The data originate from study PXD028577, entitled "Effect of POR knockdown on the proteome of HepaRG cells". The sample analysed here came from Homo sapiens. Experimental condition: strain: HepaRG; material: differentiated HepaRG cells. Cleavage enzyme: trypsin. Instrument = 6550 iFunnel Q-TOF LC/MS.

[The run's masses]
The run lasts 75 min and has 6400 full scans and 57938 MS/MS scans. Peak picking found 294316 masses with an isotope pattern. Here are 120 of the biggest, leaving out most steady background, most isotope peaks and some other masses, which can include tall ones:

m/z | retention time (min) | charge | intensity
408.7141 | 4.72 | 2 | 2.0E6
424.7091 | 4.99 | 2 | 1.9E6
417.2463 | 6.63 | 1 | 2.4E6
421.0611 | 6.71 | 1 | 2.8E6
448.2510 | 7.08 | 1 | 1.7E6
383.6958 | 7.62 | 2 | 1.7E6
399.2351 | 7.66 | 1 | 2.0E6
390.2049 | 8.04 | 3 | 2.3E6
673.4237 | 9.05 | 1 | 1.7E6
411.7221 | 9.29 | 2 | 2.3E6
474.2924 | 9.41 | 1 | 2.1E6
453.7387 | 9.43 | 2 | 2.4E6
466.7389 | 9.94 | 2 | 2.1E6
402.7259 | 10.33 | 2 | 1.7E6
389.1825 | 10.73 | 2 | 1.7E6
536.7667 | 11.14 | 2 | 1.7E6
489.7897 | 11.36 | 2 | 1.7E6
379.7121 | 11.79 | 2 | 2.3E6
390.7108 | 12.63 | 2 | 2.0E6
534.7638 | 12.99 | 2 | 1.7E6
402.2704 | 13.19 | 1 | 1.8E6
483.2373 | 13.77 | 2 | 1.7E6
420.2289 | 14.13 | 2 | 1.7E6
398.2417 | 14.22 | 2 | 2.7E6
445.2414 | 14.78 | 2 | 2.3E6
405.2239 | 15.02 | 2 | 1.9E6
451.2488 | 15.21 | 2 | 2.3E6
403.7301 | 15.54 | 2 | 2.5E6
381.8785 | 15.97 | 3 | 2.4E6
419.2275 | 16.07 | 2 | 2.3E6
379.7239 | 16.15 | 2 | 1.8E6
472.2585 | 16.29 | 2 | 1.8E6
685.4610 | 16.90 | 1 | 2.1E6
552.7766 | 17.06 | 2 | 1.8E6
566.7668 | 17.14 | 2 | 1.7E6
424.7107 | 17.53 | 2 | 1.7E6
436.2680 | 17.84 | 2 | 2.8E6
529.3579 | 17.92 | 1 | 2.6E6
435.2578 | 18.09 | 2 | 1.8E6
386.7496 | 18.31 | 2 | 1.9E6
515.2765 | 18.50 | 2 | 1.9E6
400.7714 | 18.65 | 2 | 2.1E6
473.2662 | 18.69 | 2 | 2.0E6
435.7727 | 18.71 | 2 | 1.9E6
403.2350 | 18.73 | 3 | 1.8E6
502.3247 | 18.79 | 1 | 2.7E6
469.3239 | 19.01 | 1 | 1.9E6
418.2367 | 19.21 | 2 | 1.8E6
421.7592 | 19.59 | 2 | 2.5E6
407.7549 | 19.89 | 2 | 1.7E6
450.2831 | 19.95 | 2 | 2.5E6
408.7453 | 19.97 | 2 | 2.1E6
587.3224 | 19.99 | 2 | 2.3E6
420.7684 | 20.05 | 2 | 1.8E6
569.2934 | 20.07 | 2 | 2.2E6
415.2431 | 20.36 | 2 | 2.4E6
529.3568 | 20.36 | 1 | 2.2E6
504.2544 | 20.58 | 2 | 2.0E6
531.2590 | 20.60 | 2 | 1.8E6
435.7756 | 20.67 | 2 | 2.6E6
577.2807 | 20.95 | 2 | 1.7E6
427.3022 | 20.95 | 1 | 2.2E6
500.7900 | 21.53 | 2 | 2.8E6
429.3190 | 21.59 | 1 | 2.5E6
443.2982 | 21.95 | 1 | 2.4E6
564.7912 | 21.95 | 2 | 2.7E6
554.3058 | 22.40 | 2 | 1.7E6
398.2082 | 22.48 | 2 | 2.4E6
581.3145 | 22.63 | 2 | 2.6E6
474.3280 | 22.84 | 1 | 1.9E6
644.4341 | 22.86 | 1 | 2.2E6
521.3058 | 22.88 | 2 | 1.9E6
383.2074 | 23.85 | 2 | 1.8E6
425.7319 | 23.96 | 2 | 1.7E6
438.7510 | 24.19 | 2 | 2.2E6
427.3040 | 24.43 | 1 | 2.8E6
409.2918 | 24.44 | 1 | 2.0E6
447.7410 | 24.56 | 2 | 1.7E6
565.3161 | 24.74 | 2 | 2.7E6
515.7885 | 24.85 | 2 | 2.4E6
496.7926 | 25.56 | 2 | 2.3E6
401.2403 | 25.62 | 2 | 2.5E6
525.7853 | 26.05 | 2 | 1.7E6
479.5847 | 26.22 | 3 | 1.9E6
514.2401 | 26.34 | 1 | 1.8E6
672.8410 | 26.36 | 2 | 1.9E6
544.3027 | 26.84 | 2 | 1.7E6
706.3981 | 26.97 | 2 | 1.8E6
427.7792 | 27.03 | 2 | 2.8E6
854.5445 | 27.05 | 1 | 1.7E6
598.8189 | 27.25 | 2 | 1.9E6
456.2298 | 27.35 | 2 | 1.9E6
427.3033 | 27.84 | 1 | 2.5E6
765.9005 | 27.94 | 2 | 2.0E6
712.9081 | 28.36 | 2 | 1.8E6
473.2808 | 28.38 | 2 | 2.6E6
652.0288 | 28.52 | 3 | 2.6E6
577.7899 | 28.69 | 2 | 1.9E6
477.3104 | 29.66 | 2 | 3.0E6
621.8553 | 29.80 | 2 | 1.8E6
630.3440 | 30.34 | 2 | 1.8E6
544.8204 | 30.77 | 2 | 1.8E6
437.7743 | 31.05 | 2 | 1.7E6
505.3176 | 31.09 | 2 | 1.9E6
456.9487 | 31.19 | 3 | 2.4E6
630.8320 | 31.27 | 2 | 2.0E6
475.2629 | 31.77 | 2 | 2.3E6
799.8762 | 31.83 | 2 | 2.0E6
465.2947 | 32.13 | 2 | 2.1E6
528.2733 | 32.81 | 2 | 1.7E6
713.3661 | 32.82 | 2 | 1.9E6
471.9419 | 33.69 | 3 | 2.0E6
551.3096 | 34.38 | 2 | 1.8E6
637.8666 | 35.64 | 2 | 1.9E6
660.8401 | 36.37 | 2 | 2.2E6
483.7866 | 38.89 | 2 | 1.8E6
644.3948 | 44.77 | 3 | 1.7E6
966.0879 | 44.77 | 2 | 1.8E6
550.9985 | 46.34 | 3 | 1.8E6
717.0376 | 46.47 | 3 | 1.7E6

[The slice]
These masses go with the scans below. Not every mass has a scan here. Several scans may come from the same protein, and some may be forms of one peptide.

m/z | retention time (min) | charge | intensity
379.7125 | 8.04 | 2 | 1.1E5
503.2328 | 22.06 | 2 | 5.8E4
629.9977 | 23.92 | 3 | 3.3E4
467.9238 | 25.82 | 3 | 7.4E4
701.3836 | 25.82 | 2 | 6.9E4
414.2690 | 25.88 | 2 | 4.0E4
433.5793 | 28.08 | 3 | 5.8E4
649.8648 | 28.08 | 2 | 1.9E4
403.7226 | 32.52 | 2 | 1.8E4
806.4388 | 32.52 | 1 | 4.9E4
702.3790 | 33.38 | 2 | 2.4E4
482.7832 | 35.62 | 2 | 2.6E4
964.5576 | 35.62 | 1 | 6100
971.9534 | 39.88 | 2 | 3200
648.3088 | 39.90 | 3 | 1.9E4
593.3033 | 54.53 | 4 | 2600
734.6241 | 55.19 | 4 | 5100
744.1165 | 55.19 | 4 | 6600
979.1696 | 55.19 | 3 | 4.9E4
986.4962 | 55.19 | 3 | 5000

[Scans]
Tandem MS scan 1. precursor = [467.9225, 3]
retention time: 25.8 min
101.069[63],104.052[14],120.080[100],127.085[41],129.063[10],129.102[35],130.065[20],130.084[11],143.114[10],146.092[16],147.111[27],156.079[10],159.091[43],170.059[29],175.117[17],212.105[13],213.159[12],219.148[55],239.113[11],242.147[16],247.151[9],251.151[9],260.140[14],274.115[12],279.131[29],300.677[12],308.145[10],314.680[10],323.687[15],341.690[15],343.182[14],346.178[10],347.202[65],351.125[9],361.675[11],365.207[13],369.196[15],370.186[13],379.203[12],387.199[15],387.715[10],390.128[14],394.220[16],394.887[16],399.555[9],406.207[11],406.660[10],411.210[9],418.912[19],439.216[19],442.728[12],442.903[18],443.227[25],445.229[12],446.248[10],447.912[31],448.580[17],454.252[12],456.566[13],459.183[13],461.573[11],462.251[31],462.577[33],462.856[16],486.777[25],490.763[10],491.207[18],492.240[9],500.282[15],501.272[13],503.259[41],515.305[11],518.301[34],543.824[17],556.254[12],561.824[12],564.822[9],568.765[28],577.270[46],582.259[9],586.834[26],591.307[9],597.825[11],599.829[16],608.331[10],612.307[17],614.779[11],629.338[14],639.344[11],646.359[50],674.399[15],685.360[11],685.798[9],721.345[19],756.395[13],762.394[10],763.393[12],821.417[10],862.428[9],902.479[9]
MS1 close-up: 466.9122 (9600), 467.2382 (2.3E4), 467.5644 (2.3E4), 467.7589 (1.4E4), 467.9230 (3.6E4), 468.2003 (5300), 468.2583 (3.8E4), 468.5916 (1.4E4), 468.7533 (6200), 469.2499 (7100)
Likeliest peptide: SWLQIGIVSWGR 75%
Explained peaks: 101.069 is imm Q; 159.091 is imm W; 175.117 is y1; 274.115 is b2; 379.203 is y7-NH3²⁺; 387.199 is b3; 387.715 is y7²⁺; 462.251 is prec-NH3³⁺; 564.822 is y10²⁺; 685.360 is b6; 756.395 is y7-H2O

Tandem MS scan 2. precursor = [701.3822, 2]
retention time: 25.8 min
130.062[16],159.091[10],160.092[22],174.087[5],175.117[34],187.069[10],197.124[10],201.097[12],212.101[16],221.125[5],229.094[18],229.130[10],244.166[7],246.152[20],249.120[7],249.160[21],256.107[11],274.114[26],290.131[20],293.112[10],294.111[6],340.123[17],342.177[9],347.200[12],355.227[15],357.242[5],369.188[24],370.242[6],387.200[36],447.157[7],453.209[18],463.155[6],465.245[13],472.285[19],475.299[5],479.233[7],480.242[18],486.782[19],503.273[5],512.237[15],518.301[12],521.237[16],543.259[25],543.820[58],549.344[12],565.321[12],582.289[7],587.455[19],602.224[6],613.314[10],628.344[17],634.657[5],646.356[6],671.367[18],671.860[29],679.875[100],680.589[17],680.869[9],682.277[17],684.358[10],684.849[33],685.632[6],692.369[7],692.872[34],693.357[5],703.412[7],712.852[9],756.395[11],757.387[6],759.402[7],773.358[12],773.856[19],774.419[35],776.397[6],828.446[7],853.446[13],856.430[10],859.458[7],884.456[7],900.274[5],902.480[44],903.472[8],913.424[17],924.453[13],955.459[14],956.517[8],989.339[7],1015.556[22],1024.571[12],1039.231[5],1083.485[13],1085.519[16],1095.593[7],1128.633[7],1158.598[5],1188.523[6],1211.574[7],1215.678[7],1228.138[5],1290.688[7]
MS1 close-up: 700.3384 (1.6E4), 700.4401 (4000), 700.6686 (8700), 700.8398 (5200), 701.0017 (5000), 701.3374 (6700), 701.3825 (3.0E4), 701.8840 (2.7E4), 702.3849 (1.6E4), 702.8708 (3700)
Likeliest peptide: SWLQIGIVSWGR 70%; else SWLIQGIVSWGR 20%
The order of two neighbouring residues is in doubt.
Explained peaks for the leading candidate: 159.091 is imm W; 175.117 is y1; 256.107 is b2-H2O; 274.114 is b2; 369.188 is b3-H2O; 387.200 is b3; 628.344 is b5; 692.369 is prec-H2O²⁺; 692.872 is prec-NH3²⁺; 756.395 is y7-H2O; 757.387 is y7-NH3; 774.419 is y7; 1015.556 is y9; 1128.633 is y10

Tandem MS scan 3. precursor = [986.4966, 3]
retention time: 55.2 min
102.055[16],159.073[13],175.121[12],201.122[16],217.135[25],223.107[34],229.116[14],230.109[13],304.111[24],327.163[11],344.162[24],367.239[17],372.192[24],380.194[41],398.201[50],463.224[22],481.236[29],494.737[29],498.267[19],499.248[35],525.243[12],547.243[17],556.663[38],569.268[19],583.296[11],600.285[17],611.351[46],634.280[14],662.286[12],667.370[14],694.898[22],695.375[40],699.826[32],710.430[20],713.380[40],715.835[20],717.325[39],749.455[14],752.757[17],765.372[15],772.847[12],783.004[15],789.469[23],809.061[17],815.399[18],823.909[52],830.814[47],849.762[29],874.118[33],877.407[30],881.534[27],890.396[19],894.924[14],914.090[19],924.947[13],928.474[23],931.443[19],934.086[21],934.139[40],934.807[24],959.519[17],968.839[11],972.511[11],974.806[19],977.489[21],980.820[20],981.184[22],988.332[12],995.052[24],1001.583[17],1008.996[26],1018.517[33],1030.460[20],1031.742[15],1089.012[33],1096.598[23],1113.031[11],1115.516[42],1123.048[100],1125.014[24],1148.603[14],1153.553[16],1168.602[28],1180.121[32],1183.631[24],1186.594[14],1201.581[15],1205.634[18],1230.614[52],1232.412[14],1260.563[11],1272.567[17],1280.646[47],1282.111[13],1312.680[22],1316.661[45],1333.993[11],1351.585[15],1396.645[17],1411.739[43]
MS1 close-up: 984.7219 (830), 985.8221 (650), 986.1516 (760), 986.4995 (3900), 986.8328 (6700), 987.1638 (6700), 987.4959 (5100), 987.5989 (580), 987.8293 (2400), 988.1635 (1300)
Likeliest peptide: TGPAATTLPDGAAAESLVESSEVAVIGFFK and a sodium ion in place of a proton (+21.982 Da), position not fixed by the fragments 40%
Explained peaks: 102.055 is imm E; 304.111 is internal ESS; 327.163 is b4; 380.194 is b5-H2O; 398.201 is b5; 481.236 is b6-H2O; 498.267 is y4; 499.248 is b6; 611.351 is y5; 695.375 is b8-H2O; 713.380 is b8; 980.820 is prec-NH3³⁺; 1096.598 is y10; 1123.048 is y22²⁺; 1183.631 is y11; 1280.646 is y25²⁺; 1312.680 is y12; 1411.739 is y13

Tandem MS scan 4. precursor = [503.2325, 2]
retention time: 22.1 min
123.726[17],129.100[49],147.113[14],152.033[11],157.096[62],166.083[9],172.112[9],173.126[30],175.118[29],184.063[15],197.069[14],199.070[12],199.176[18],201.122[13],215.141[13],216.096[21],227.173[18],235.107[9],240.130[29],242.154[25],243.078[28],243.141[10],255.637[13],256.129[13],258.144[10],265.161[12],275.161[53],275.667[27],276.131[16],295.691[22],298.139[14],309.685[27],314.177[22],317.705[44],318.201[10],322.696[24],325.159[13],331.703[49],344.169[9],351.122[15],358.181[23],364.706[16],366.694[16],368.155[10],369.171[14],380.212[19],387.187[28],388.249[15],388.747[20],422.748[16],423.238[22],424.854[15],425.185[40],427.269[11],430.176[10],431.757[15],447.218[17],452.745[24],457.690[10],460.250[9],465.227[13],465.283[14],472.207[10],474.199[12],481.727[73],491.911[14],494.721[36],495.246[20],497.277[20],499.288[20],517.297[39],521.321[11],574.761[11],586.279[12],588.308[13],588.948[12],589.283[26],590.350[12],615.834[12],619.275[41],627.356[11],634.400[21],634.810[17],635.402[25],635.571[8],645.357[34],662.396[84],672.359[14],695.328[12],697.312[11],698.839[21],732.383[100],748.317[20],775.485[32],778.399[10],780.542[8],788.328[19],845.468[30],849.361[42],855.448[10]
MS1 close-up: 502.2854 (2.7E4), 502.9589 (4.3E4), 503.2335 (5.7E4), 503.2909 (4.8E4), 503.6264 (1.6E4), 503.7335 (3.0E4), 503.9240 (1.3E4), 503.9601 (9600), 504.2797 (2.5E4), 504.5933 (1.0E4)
Likeliest peptide: [Carbamyl]-ITEFC[Carbamidomethyl]HR 85%
Explained peaks: 129.100 is a1; 157.096 is b1; 175.118 is y1; 240.130 is b2-H2O; 258.144 is b2; 369.171 is b3-H2O; 387.187 is b3; 425.185 is y6²⁺; 472.207 is y3; 494.721 is prec-NH3²⁺; 619.275 is y4; 748.317 is y5; 849.361 is y6

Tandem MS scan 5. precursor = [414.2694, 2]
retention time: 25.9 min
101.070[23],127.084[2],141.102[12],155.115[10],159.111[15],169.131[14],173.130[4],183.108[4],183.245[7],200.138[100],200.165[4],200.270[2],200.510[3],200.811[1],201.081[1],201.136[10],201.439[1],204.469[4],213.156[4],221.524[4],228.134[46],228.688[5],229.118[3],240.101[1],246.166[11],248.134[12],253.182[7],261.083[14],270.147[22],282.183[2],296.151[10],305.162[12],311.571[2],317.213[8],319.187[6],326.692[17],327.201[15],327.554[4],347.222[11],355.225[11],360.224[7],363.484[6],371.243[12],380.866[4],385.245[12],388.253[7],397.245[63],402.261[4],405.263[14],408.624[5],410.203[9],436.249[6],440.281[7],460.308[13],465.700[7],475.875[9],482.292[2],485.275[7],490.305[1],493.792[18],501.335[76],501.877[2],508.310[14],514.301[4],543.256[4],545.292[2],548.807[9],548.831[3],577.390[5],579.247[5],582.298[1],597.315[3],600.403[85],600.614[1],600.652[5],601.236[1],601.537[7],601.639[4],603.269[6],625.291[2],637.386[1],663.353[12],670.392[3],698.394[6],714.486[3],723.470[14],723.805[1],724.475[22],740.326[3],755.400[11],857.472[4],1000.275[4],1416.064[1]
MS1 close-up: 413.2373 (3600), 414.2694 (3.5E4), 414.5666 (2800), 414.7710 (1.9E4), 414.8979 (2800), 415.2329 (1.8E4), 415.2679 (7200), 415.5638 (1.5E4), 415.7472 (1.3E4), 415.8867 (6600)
Likeliest peptide: NLVLAGIK 60%
Explained peaks: 200.138 is a2; 228.134 is b2; 317.213 is y3; 327.201 is b3; 388.253 is y4; 405.263 is prec-H2O²⁺; 440.281 is b4; 501.335 is y5; 600.403 is y6

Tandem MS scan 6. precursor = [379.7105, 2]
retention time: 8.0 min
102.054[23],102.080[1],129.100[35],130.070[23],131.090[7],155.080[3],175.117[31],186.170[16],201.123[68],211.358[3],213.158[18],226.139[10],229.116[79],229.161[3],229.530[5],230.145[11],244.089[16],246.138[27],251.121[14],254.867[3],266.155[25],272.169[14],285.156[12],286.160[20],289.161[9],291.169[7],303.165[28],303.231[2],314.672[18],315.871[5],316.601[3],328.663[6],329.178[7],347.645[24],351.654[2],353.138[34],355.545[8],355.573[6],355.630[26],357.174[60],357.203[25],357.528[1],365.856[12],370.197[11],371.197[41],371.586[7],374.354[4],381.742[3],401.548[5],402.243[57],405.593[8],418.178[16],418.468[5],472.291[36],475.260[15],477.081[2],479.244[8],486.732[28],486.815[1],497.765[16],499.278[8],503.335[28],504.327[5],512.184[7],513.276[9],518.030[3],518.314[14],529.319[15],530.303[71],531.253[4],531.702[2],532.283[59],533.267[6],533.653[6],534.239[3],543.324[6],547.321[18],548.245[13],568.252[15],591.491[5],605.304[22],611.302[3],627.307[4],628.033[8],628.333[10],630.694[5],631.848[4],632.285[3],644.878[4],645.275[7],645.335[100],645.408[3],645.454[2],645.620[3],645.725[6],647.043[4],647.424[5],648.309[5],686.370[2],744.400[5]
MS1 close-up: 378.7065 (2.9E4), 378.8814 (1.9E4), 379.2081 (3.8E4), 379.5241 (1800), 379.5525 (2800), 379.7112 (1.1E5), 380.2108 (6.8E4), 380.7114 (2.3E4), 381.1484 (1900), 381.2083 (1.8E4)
Likeliest peptide: LDGALNR 45%; else LDGAINR 45%
Leucine and isoleucine cannot be told apart here.
Explained peaks for the leading candidate: 175.117 is y1; 201.123 is a2; 229.116 is b2; 289.161 is y2; 329.178 is a4; 357.174 is b4; 371.197 is prec-NH3²⁺; 402.243 is y3; 513.276 is y5-NH3; 530.303 is y5; 627.307 is y6-H2O; 645.335 is y6

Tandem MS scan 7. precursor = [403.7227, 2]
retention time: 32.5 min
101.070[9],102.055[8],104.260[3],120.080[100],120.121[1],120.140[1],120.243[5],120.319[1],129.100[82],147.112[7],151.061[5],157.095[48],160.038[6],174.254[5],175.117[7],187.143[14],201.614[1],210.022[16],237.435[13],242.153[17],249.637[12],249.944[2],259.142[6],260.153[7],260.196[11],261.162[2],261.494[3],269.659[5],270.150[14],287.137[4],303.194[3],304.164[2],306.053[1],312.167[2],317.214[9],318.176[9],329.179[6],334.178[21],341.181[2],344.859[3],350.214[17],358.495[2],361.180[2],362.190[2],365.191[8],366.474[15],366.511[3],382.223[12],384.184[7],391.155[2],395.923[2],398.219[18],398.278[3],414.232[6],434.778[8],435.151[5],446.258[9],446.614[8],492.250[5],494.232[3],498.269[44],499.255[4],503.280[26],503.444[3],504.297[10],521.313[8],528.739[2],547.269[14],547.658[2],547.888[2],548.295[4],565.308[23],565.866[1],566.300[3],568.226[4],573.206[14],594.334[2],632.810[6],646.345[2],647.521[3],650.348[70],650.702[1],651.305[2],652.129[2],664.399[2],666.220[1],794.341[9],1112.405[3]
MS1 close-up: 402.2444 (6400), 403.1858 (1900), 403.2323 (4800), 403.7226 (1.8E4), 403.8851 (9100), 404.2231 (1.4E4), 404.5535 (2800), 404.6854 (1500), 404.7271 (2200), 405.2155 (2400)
Likeliest peptide: [Carbamyl]-IFGGEIK 90%
Explained peaks: 102.055 is imm E; 120.080 is imm F; 129.100 is a1; 147.112 is y1; 157.095 is b1; 260.196 is y2; 304.164 is b2; 446.258 is y4; 503.280 is y5; 650.348 is y6

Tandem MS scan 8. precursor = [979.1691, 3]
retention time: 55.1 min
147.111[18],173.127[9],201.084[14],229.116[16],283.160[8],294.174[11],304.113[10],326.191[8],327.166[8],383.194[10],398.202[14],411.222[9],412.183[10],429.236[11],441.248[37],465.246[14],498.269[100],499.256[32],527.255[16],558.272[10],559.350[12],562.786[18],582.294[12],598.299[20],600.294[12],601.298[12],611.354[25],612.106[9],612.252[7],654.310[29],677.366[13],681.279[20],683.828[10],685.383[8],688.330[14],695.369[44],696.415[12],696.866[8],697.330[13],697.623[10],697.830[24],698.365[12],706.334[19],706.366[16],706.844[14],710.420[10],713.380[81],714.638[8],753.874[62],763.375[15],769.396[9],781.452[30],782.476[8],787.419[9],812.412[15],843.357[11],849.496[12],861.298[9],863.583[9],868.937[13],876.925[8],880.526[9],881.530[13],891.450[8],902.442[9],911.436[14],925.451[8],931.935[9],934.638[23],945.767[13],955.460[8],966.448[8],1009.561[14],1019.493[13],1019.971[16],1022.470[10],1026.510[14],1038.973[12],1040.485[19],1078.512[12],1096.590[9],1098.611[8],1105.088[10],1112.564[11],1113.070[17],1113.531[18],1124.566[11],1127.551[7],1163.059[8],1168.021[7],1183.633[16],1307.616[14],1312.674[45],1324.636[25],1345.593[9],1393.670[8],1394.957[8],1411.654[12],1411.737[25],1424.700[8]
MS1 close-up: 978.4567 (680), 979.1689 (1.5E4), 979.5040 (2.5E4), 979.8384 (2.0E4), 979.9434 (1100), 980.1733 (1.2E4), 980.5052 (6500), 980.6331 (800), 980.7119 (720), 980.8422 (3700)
Likeliest peptide: TGPAATTLPDGAAAESLVESSEVAVIGFFK 99%
Explained peaks: 147.111 is y1; 304.113 is internal ESS; 327.166 is b4; 383.194 is internal LPDG; 398.202 is b5; 412.183 is internal PDGAA; 441.248 is y3; 465.246 is internal IGFF; 498.269 is y4; 499.256 is b6; 582.294 is b7-H2O; 600.294 is b7; 611.354 is y5; 685.383 is a8; 695.369 is b8-H2O; 706.366 is y13²⁺; 710.420 is y6; 713.380 is b8; 781.452 is y7; 880.526 is y8; 925.451 is b10; 1009.561 is y9; 1096.590 is y10; 1124.566 is b13; 1183.633 is y11; 1312.674 is y12; 1324.636 is b15; 1393.670 is b16-H2O; 1411.654 is b16; 1411.737 is y13

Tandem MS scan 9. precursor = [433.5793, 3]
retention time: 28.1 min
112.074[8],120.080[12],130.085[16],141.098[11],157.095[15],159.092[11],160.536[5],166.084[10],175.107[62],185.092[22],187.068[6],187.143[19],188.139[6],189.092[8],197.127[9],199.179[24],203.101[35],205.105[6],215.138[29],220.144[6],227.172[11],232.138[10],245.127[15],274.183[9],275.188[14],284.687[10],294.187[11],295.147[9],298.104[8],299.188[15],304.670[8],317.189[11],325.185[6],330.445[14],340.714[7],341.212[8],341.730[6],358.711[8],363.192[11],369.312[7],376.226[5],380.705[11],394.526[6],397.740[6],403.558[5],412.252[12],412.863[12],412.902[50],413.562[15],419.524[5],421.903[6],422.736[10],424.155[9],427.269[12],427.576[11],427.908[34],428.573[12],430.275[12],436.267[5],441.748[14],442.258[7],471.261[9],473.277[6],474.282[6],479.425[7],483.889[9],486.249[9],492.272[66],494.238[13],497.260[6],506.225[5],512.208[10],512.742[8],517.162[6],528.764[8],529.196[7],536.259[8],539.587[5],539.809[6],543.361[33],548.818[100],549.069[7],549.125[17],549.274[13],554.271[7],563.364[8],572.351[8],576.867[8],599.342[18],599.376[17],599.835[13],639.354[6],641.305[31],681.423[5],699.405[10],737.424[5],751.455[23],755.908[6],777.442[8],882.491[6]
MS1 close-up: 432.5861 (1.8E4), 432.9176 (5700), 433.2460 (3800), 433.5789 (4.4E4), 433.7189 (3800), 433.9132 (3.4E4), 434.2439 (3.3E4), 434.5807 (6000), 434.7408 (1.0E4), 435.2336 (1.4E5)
Likeliest peptide: TTITMAHLLAAR 99%
Explained peaks: 175.107 is a2; 185.092 is b2-H2O; 203.101 is b2; 317.189 is y3; 340.714 is y6²⁺; 376.226 is y7²⁺; 427.576 is prec-H2O³⁺; 427.908 is prec-NH3³⁺; 430.275 is y4; 441.748 is y8²⁺; 492.272 is y9²⁺; 539.809 is y10-H2O²⁺; 543.361 is y5; 548.818 is y10²⁺; 599.342 is y11²⁺; 751.455 is y7; 882.491 is y8

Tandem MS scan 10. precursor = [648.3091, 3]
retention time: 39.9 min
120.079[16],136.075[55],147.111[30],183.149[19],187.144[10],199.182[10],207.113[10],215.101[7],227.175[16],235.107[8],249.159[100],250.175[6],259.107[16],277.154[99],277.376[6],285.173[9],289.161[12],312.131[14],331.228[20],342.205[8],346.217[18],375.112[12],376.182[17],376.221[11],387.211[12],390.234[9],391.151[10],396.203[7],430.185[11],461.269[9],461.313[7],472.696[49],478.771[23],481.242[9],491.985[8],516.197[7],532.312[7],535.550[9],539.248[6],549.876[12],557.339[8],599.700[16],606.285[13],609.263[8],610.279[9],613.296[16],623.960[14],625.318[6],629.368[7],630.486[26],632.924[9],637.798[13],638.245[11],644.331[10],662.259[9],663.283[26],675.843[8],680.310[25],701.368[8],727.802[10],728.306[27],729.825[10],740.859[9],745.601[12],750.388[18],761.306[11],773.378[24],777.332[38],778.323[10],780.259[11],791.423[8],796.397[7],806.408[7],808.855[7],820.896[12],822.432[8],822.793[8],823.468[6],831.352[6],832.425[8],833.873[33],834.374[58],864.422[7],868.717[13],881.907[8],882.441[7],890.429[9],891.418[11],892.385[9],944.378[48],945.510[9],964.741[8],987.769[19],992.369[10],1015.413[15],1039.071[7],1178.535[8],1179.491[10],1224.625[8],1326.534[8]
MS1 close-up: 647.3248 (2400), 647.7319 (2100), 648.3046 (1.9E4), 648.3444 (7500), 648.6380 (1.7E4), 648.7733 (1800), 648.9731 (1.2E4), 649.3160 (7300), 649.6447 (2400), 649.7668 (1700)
Likeliest peptide: YLLVEFYAPWC[Carbamidomethyl]GHC[Carbamidomethyl]K 90%
Explained peaks: 120.079 is imm F; 136.075 is imm Y; 147.111 is y1; 249.159 is a2; 277.154 is b2; 376.182 is internal VEF; 390.234 is b3; 472.696 is y7²⁺; 539.248 is internal VEFY; 638.245 is internal PWC[Carbamidomethyl]GH; 663.283 is y10²⁺; 727.802 is y11²⁺; 777.332 is y12²⁺; 833.873 is y13²⁺; 834.374 is y13²⁺+i; 881.907 is y14-NH3²⁺; 890.429 is y14²⁺; 944.378 is y7; 1015.413 is y8

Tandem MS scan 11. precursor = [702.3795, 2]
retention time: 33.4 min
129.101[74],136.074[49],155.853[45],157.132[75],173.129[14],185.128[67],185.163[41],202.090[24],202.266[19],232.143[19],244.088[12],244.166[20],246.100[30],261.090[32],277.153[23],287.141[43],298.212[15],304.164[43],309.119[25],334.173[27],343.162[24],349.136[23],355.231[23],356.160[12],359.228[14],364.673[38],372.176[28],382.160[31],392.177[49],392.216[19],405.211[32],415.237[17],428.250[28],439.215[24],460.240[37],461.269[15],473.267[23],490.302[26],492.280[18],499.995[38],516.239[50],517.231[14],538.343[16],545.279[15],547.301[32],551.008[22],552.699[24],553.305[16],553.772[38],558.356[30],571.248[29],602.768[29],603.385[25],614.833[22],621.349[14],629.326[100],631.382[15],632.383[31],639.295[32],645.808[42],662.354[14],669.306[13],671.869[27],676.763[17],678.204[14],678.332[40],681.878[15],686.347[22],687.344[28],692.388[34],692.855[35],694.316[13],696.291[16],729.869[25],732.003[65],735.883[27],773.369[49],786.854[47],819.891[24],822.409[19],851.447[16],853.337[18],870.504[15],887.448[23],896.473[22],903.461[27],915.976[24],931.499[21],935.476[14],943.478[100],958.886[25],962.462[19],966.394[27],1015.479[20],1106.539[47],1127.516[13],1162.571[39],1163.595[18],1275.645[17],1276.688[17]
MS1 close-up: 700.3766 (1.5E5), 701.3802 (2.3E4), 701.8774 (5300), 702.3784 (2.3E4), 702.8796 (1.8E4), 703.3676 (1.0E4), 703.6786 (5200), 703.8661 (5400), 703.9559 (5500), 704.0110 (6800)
Likeliest peptide: IALYGLGSIPDER 99%
Explained peaks: 136.074 is imm Y; 157.132 is a2; 185.128 is b2; 298.212 is b3; 304.164 is y2; 334.173 is internal LYG; 405.211 is internal ALYG; 461.269 is b4; 516.239 is y4; 553.772 is y10²⁺; 603.385 is a6; 629.326 is y5; 631.382 is b6; 773.369 is y7; 870.504 is b9-H2O; 943.478 is y9; 1106.539 is y10

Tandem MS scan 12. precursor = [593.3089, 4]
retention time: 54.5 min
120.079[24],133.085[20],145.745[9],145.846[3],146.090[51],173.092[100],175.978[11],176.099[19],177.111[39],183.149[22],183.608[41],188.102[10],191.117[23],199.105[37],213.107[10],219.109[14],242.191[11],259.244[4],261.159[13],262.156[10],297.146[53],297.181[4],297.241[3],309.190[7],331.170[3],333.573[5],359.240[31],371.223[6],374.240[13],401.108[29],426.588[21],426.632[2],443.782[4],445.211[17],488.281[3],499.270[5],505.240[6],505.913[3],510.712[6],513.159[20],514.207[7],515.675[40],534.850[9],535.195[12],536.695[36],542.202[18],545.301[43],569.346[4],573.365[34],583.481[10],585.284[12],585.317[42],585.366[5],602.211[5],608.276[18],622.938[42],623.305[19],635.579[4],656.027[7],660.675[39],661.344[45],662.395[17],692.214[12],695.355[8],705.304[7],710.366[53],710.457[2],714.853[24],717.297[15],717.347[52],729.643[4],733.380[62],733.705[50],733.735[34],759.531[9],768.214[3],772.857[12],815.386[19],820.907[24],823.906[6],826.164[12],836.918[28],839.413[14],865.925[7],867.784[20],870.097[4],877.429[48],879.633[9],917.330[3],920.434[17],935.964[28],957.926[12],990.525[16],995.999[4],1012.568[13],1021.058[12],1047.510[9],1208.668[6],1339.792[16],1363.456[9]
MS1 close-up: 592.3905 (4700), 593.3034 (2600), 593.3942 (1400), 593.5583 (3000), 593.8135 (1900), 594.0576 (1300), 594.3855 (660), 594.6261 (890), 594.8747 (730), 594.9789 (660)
Likeliest peptide: no reliable match

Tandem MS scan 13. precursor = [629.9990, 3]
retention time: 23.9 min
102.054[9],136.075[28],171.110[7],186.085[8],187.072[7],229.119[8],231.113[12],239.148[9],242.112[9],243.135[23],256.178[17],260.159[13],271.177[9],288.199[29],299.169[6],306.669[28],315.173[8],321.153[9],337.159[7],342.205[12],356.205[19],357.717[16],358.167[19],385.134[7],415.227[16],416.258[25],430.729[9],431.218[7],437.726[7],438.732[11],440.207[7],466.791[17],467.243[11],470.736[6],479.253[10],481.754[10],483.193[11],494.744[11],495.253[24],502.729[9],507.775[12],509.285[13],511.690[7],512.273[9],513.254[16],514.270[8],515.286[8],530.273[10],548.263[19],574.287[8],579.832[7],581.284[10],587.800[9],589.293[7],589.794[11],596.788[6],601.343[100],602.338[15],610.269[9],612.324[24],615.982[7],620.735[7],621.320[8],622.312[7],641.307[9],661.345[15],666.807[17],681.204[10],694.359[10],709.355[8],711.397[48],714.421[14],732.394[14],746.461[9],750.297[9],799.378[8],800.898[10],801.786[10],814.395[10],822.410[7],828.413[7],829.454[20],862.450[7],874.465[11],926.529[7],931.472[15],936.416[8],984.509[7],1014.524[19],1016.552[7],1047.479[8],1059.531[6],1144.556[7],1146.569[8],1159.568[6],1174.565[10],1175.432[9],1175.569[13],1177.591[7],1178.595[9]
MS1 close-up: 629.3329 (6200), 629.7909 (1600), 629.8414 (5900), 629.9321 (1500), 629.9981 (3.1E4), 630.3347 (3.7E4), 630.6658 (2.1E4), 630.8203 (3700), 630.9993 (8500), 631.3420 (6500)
Likeliest peptide: VRPC[Carbamidomethyl]VVYGGADIGQQIR 99%
Explained peaks: 136.075 is imm Y; 171.110 is internal IG; 186.085 is internal GQ; 187.072 is internal AD; 229.119 is internal DI; 239.148 is b2-NH3; 256.178 is b2; 271.177 is y2-NH3; 288.199 is y2; 299.169 is internal IGQ; 306.669 is b5²⁺; 356.205 is b6²⁺; 357.717 is y6²⁺; 415.227 is y7²⁺; 416.258 is y3; 437.726 is b7²⁺; 479.253 is y9²⁺; 495.253 is b4-H2O; 507.775 is y10²⁺; 513.254 is b4; 530.273 is b10²⁺; 589.293 is y11²⁺; 601.343 is y5; 612.324 is b5; 694.359 is b6-NH3; 711.397 is b6; 714.421 is y6; 800.898 is b15²⁺; 829.454 is y7; 874.465 is b7; 931.472 is b8; 1014.524 is y10; 1059.531 is b10; 1146.569 is a11; 1159.568 is y11-H2O; 1174.565 is b11; 1175.569 is b11+i; 1177.591 is y11; 1178.595 is y11+i

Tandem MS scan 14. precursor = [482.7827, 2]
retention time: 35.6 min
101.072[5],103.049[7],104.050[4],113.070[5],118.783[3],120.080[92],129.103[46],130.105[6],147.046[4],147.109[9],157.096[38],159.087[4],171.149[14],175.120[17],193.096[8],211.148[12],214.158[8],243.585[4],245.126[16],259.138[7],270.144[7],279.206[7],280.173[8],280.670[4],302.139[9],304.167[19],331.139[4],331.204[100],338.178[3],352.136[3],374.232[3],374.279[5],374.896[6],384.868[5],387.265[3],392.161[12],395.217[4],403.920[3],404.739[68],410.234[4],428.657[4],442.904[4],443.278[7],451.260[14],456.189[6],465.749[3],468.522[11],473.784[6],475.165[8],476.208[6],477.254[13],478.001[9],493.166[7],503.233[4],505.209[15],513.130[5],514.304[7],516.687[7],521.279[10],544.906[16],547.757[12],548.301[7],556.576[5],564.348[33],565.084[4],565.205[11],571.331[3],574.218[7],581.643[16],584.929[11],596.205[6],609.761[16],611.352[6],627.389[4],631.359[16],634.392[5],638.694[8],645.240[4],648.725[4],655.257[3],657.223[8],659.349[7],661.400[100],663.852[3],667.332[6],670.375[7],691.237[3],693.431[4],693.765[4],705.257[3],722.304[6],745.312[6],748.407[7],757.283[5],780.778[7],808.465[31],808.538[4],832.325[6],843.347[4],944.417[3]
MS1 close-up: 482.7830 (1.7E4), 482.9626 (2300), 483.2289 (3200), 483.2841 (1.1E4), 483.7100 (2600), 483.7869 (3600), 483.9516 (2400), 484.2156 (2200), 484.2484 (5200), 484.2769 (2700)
Likeliest peptide: GVFPLLYR 99%
Explained peaks: 120.080 is imm F; 129.103 is a2; 130.105 is a2+i; 157.096 is b2; 175.120 is y1; 245.126 is internal FP; 304.167 is b3; 331.204 is y5²⁺; 338.178 is y2; 404.739 is y6²⁺; 451.260 is y3; 473.784 is prec-H2O²⁺; 514.304 is b5; 564.348 is y4; 627.389 is b6; 661.400 is y5; 808.465 is y6

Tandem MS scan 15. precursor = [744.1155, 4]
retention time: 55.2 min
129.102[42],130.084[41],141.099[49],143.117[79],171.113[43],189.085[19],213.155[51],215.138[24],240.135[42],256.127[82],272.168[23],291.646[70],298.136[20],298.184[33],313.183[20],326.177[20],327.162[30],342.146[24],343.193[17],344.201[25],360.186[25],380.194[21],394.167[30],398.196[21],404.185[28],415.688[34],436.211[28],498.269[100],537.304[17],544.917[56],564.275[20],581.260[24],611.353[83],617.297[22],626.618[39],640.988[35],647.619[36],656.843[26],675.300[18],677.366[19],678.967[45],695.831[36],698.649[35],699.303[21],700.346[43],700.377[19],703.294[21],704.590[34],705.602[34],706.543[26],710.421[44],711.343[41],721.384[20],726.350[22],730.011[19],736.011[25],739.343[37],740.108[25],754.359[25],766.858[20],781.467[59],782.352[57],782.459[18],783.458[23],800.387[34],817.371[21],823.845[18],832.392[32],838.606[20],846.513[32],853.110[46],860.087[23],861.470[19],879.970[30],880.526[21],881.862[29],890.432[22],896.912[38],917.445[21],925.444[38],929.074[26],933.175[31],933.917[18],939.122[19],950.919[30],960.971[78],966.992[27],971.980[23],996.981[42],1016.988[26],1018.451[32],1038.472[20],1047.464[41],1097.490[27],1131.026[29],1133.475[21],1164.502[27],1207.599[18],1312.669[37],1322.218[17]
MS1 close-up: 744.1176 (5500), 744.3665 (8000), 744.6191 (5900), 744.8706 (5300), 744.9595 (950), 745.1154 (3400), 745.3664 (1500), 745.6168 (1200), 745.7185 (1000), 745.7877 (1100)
Likeliest peptide: TGPAATTLPDGAAAESLVESSEVAVIGFFK, carrying a calcium ion in place of two protons (+37.947 Da) at an undetermined site 40%
Explained peaks: 129.102 is y1-H2O; 130.084 is y1-NH3; 240.135 is internal PAA; 256.127 is b3; 327.162 is b4; 380.194 is b5-H2O; 398.196 is b5; 498.269 is y4; 611.353 is y5; 656.843 is y12²⁺; 704.590 is y28⁴⁺; 710.421 is y6; 781.467 is y7; 880.526 is y8; 925.444 is y17²⁺; 960.971 is y18²⁺; 1131.026 is y22²⁺; 1312.669 is y12

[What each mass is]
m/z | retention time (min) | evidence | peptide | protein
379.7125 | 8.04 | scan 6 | LDGALNR (I or L uncertain) | PHKA1 (or a close relative)
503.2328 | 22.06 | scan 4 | [Carbamyl]-ITEFC[Carbamidomethyl]HR | P4HB
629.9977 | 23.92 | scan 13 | VRPC[Carbamidomethyl]VVYGGADIGQQIR | DDX3X (or a close relative)
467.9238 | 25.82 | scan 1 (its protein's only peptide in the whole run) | SWLQIGIVSWGR (uncertain) | PRSS38, if the peptide is right (rests on one peptide)
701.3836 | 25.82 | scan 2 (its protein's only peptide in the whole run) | SWLQIGIVSWGR (uncertain) | PRSS38, if the peptide is right (rests on one peptide)
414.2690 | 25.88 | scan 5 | NLVLAGIK (uncertain) | -
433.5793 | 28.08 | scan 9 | TTITMAHLLAAR | FAM98B
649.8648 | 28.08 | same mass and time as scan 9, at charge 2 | TTITMAHLLAAR | FAM98B
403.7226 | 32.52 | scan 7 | [Carbamyl]-IFGGEIK | P4HB
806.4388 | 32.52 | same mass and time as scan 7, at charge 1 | [Carbamyl]-IFGGEIK | P4HB
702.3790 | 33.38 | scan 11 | IALYGLGSIPDER | MRE11
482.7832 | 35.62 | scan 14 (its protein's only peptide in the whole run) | GVFPLLYR | PKLR (rests on one peptide)
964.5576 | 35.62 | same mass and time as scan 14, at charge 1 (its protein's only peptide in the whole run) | GVFPLLYR | PKLR (rests on one peptide)
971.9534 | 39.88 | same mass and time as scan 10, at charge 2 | YLLVEFYAPWC[Carbamidomethyl]GHC[Carbamidomethyl]K | P4HB
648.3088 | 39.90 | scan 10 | YLLVEFYAPWC[Carbamidomethyl]GHC[Carbamidomethyl]K | P4HB
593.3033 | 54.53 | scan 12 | unassigned | -
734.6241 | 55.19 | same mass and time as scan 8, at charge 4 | TGPAATTLPDGAAAESLVESSEVAVIGFFK | P4HB
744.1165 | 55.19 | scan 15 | TGPAATTLPDGAAAESLVESSEVAVIGFFK with a calcium ion in place of two protons (+37.947 Da) (unlocalised) (only a guess) | P4HB, if the peptide is right
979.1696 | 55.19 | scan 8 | TGPAATTLPDGAAAESLVESSEVAVIGFFK | P4HB
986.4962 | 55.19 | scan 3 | TGPAATTLPDGAAAESLVESSEVAVIGFFK + a sodium ion in place of a proton (+21.982 Da) (site open) (only a guess) | P4HB, if the peptide is right

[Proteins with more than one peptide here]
- Scans 4, 7, 8 and 10: 4 peptides of Protein disulfide-isomerase (P4HB, P07237). These scans cover residues 43-57, 133-162, 248-254 and 339-345 of its 508 residues. Scans 3 and 15 may belong here too.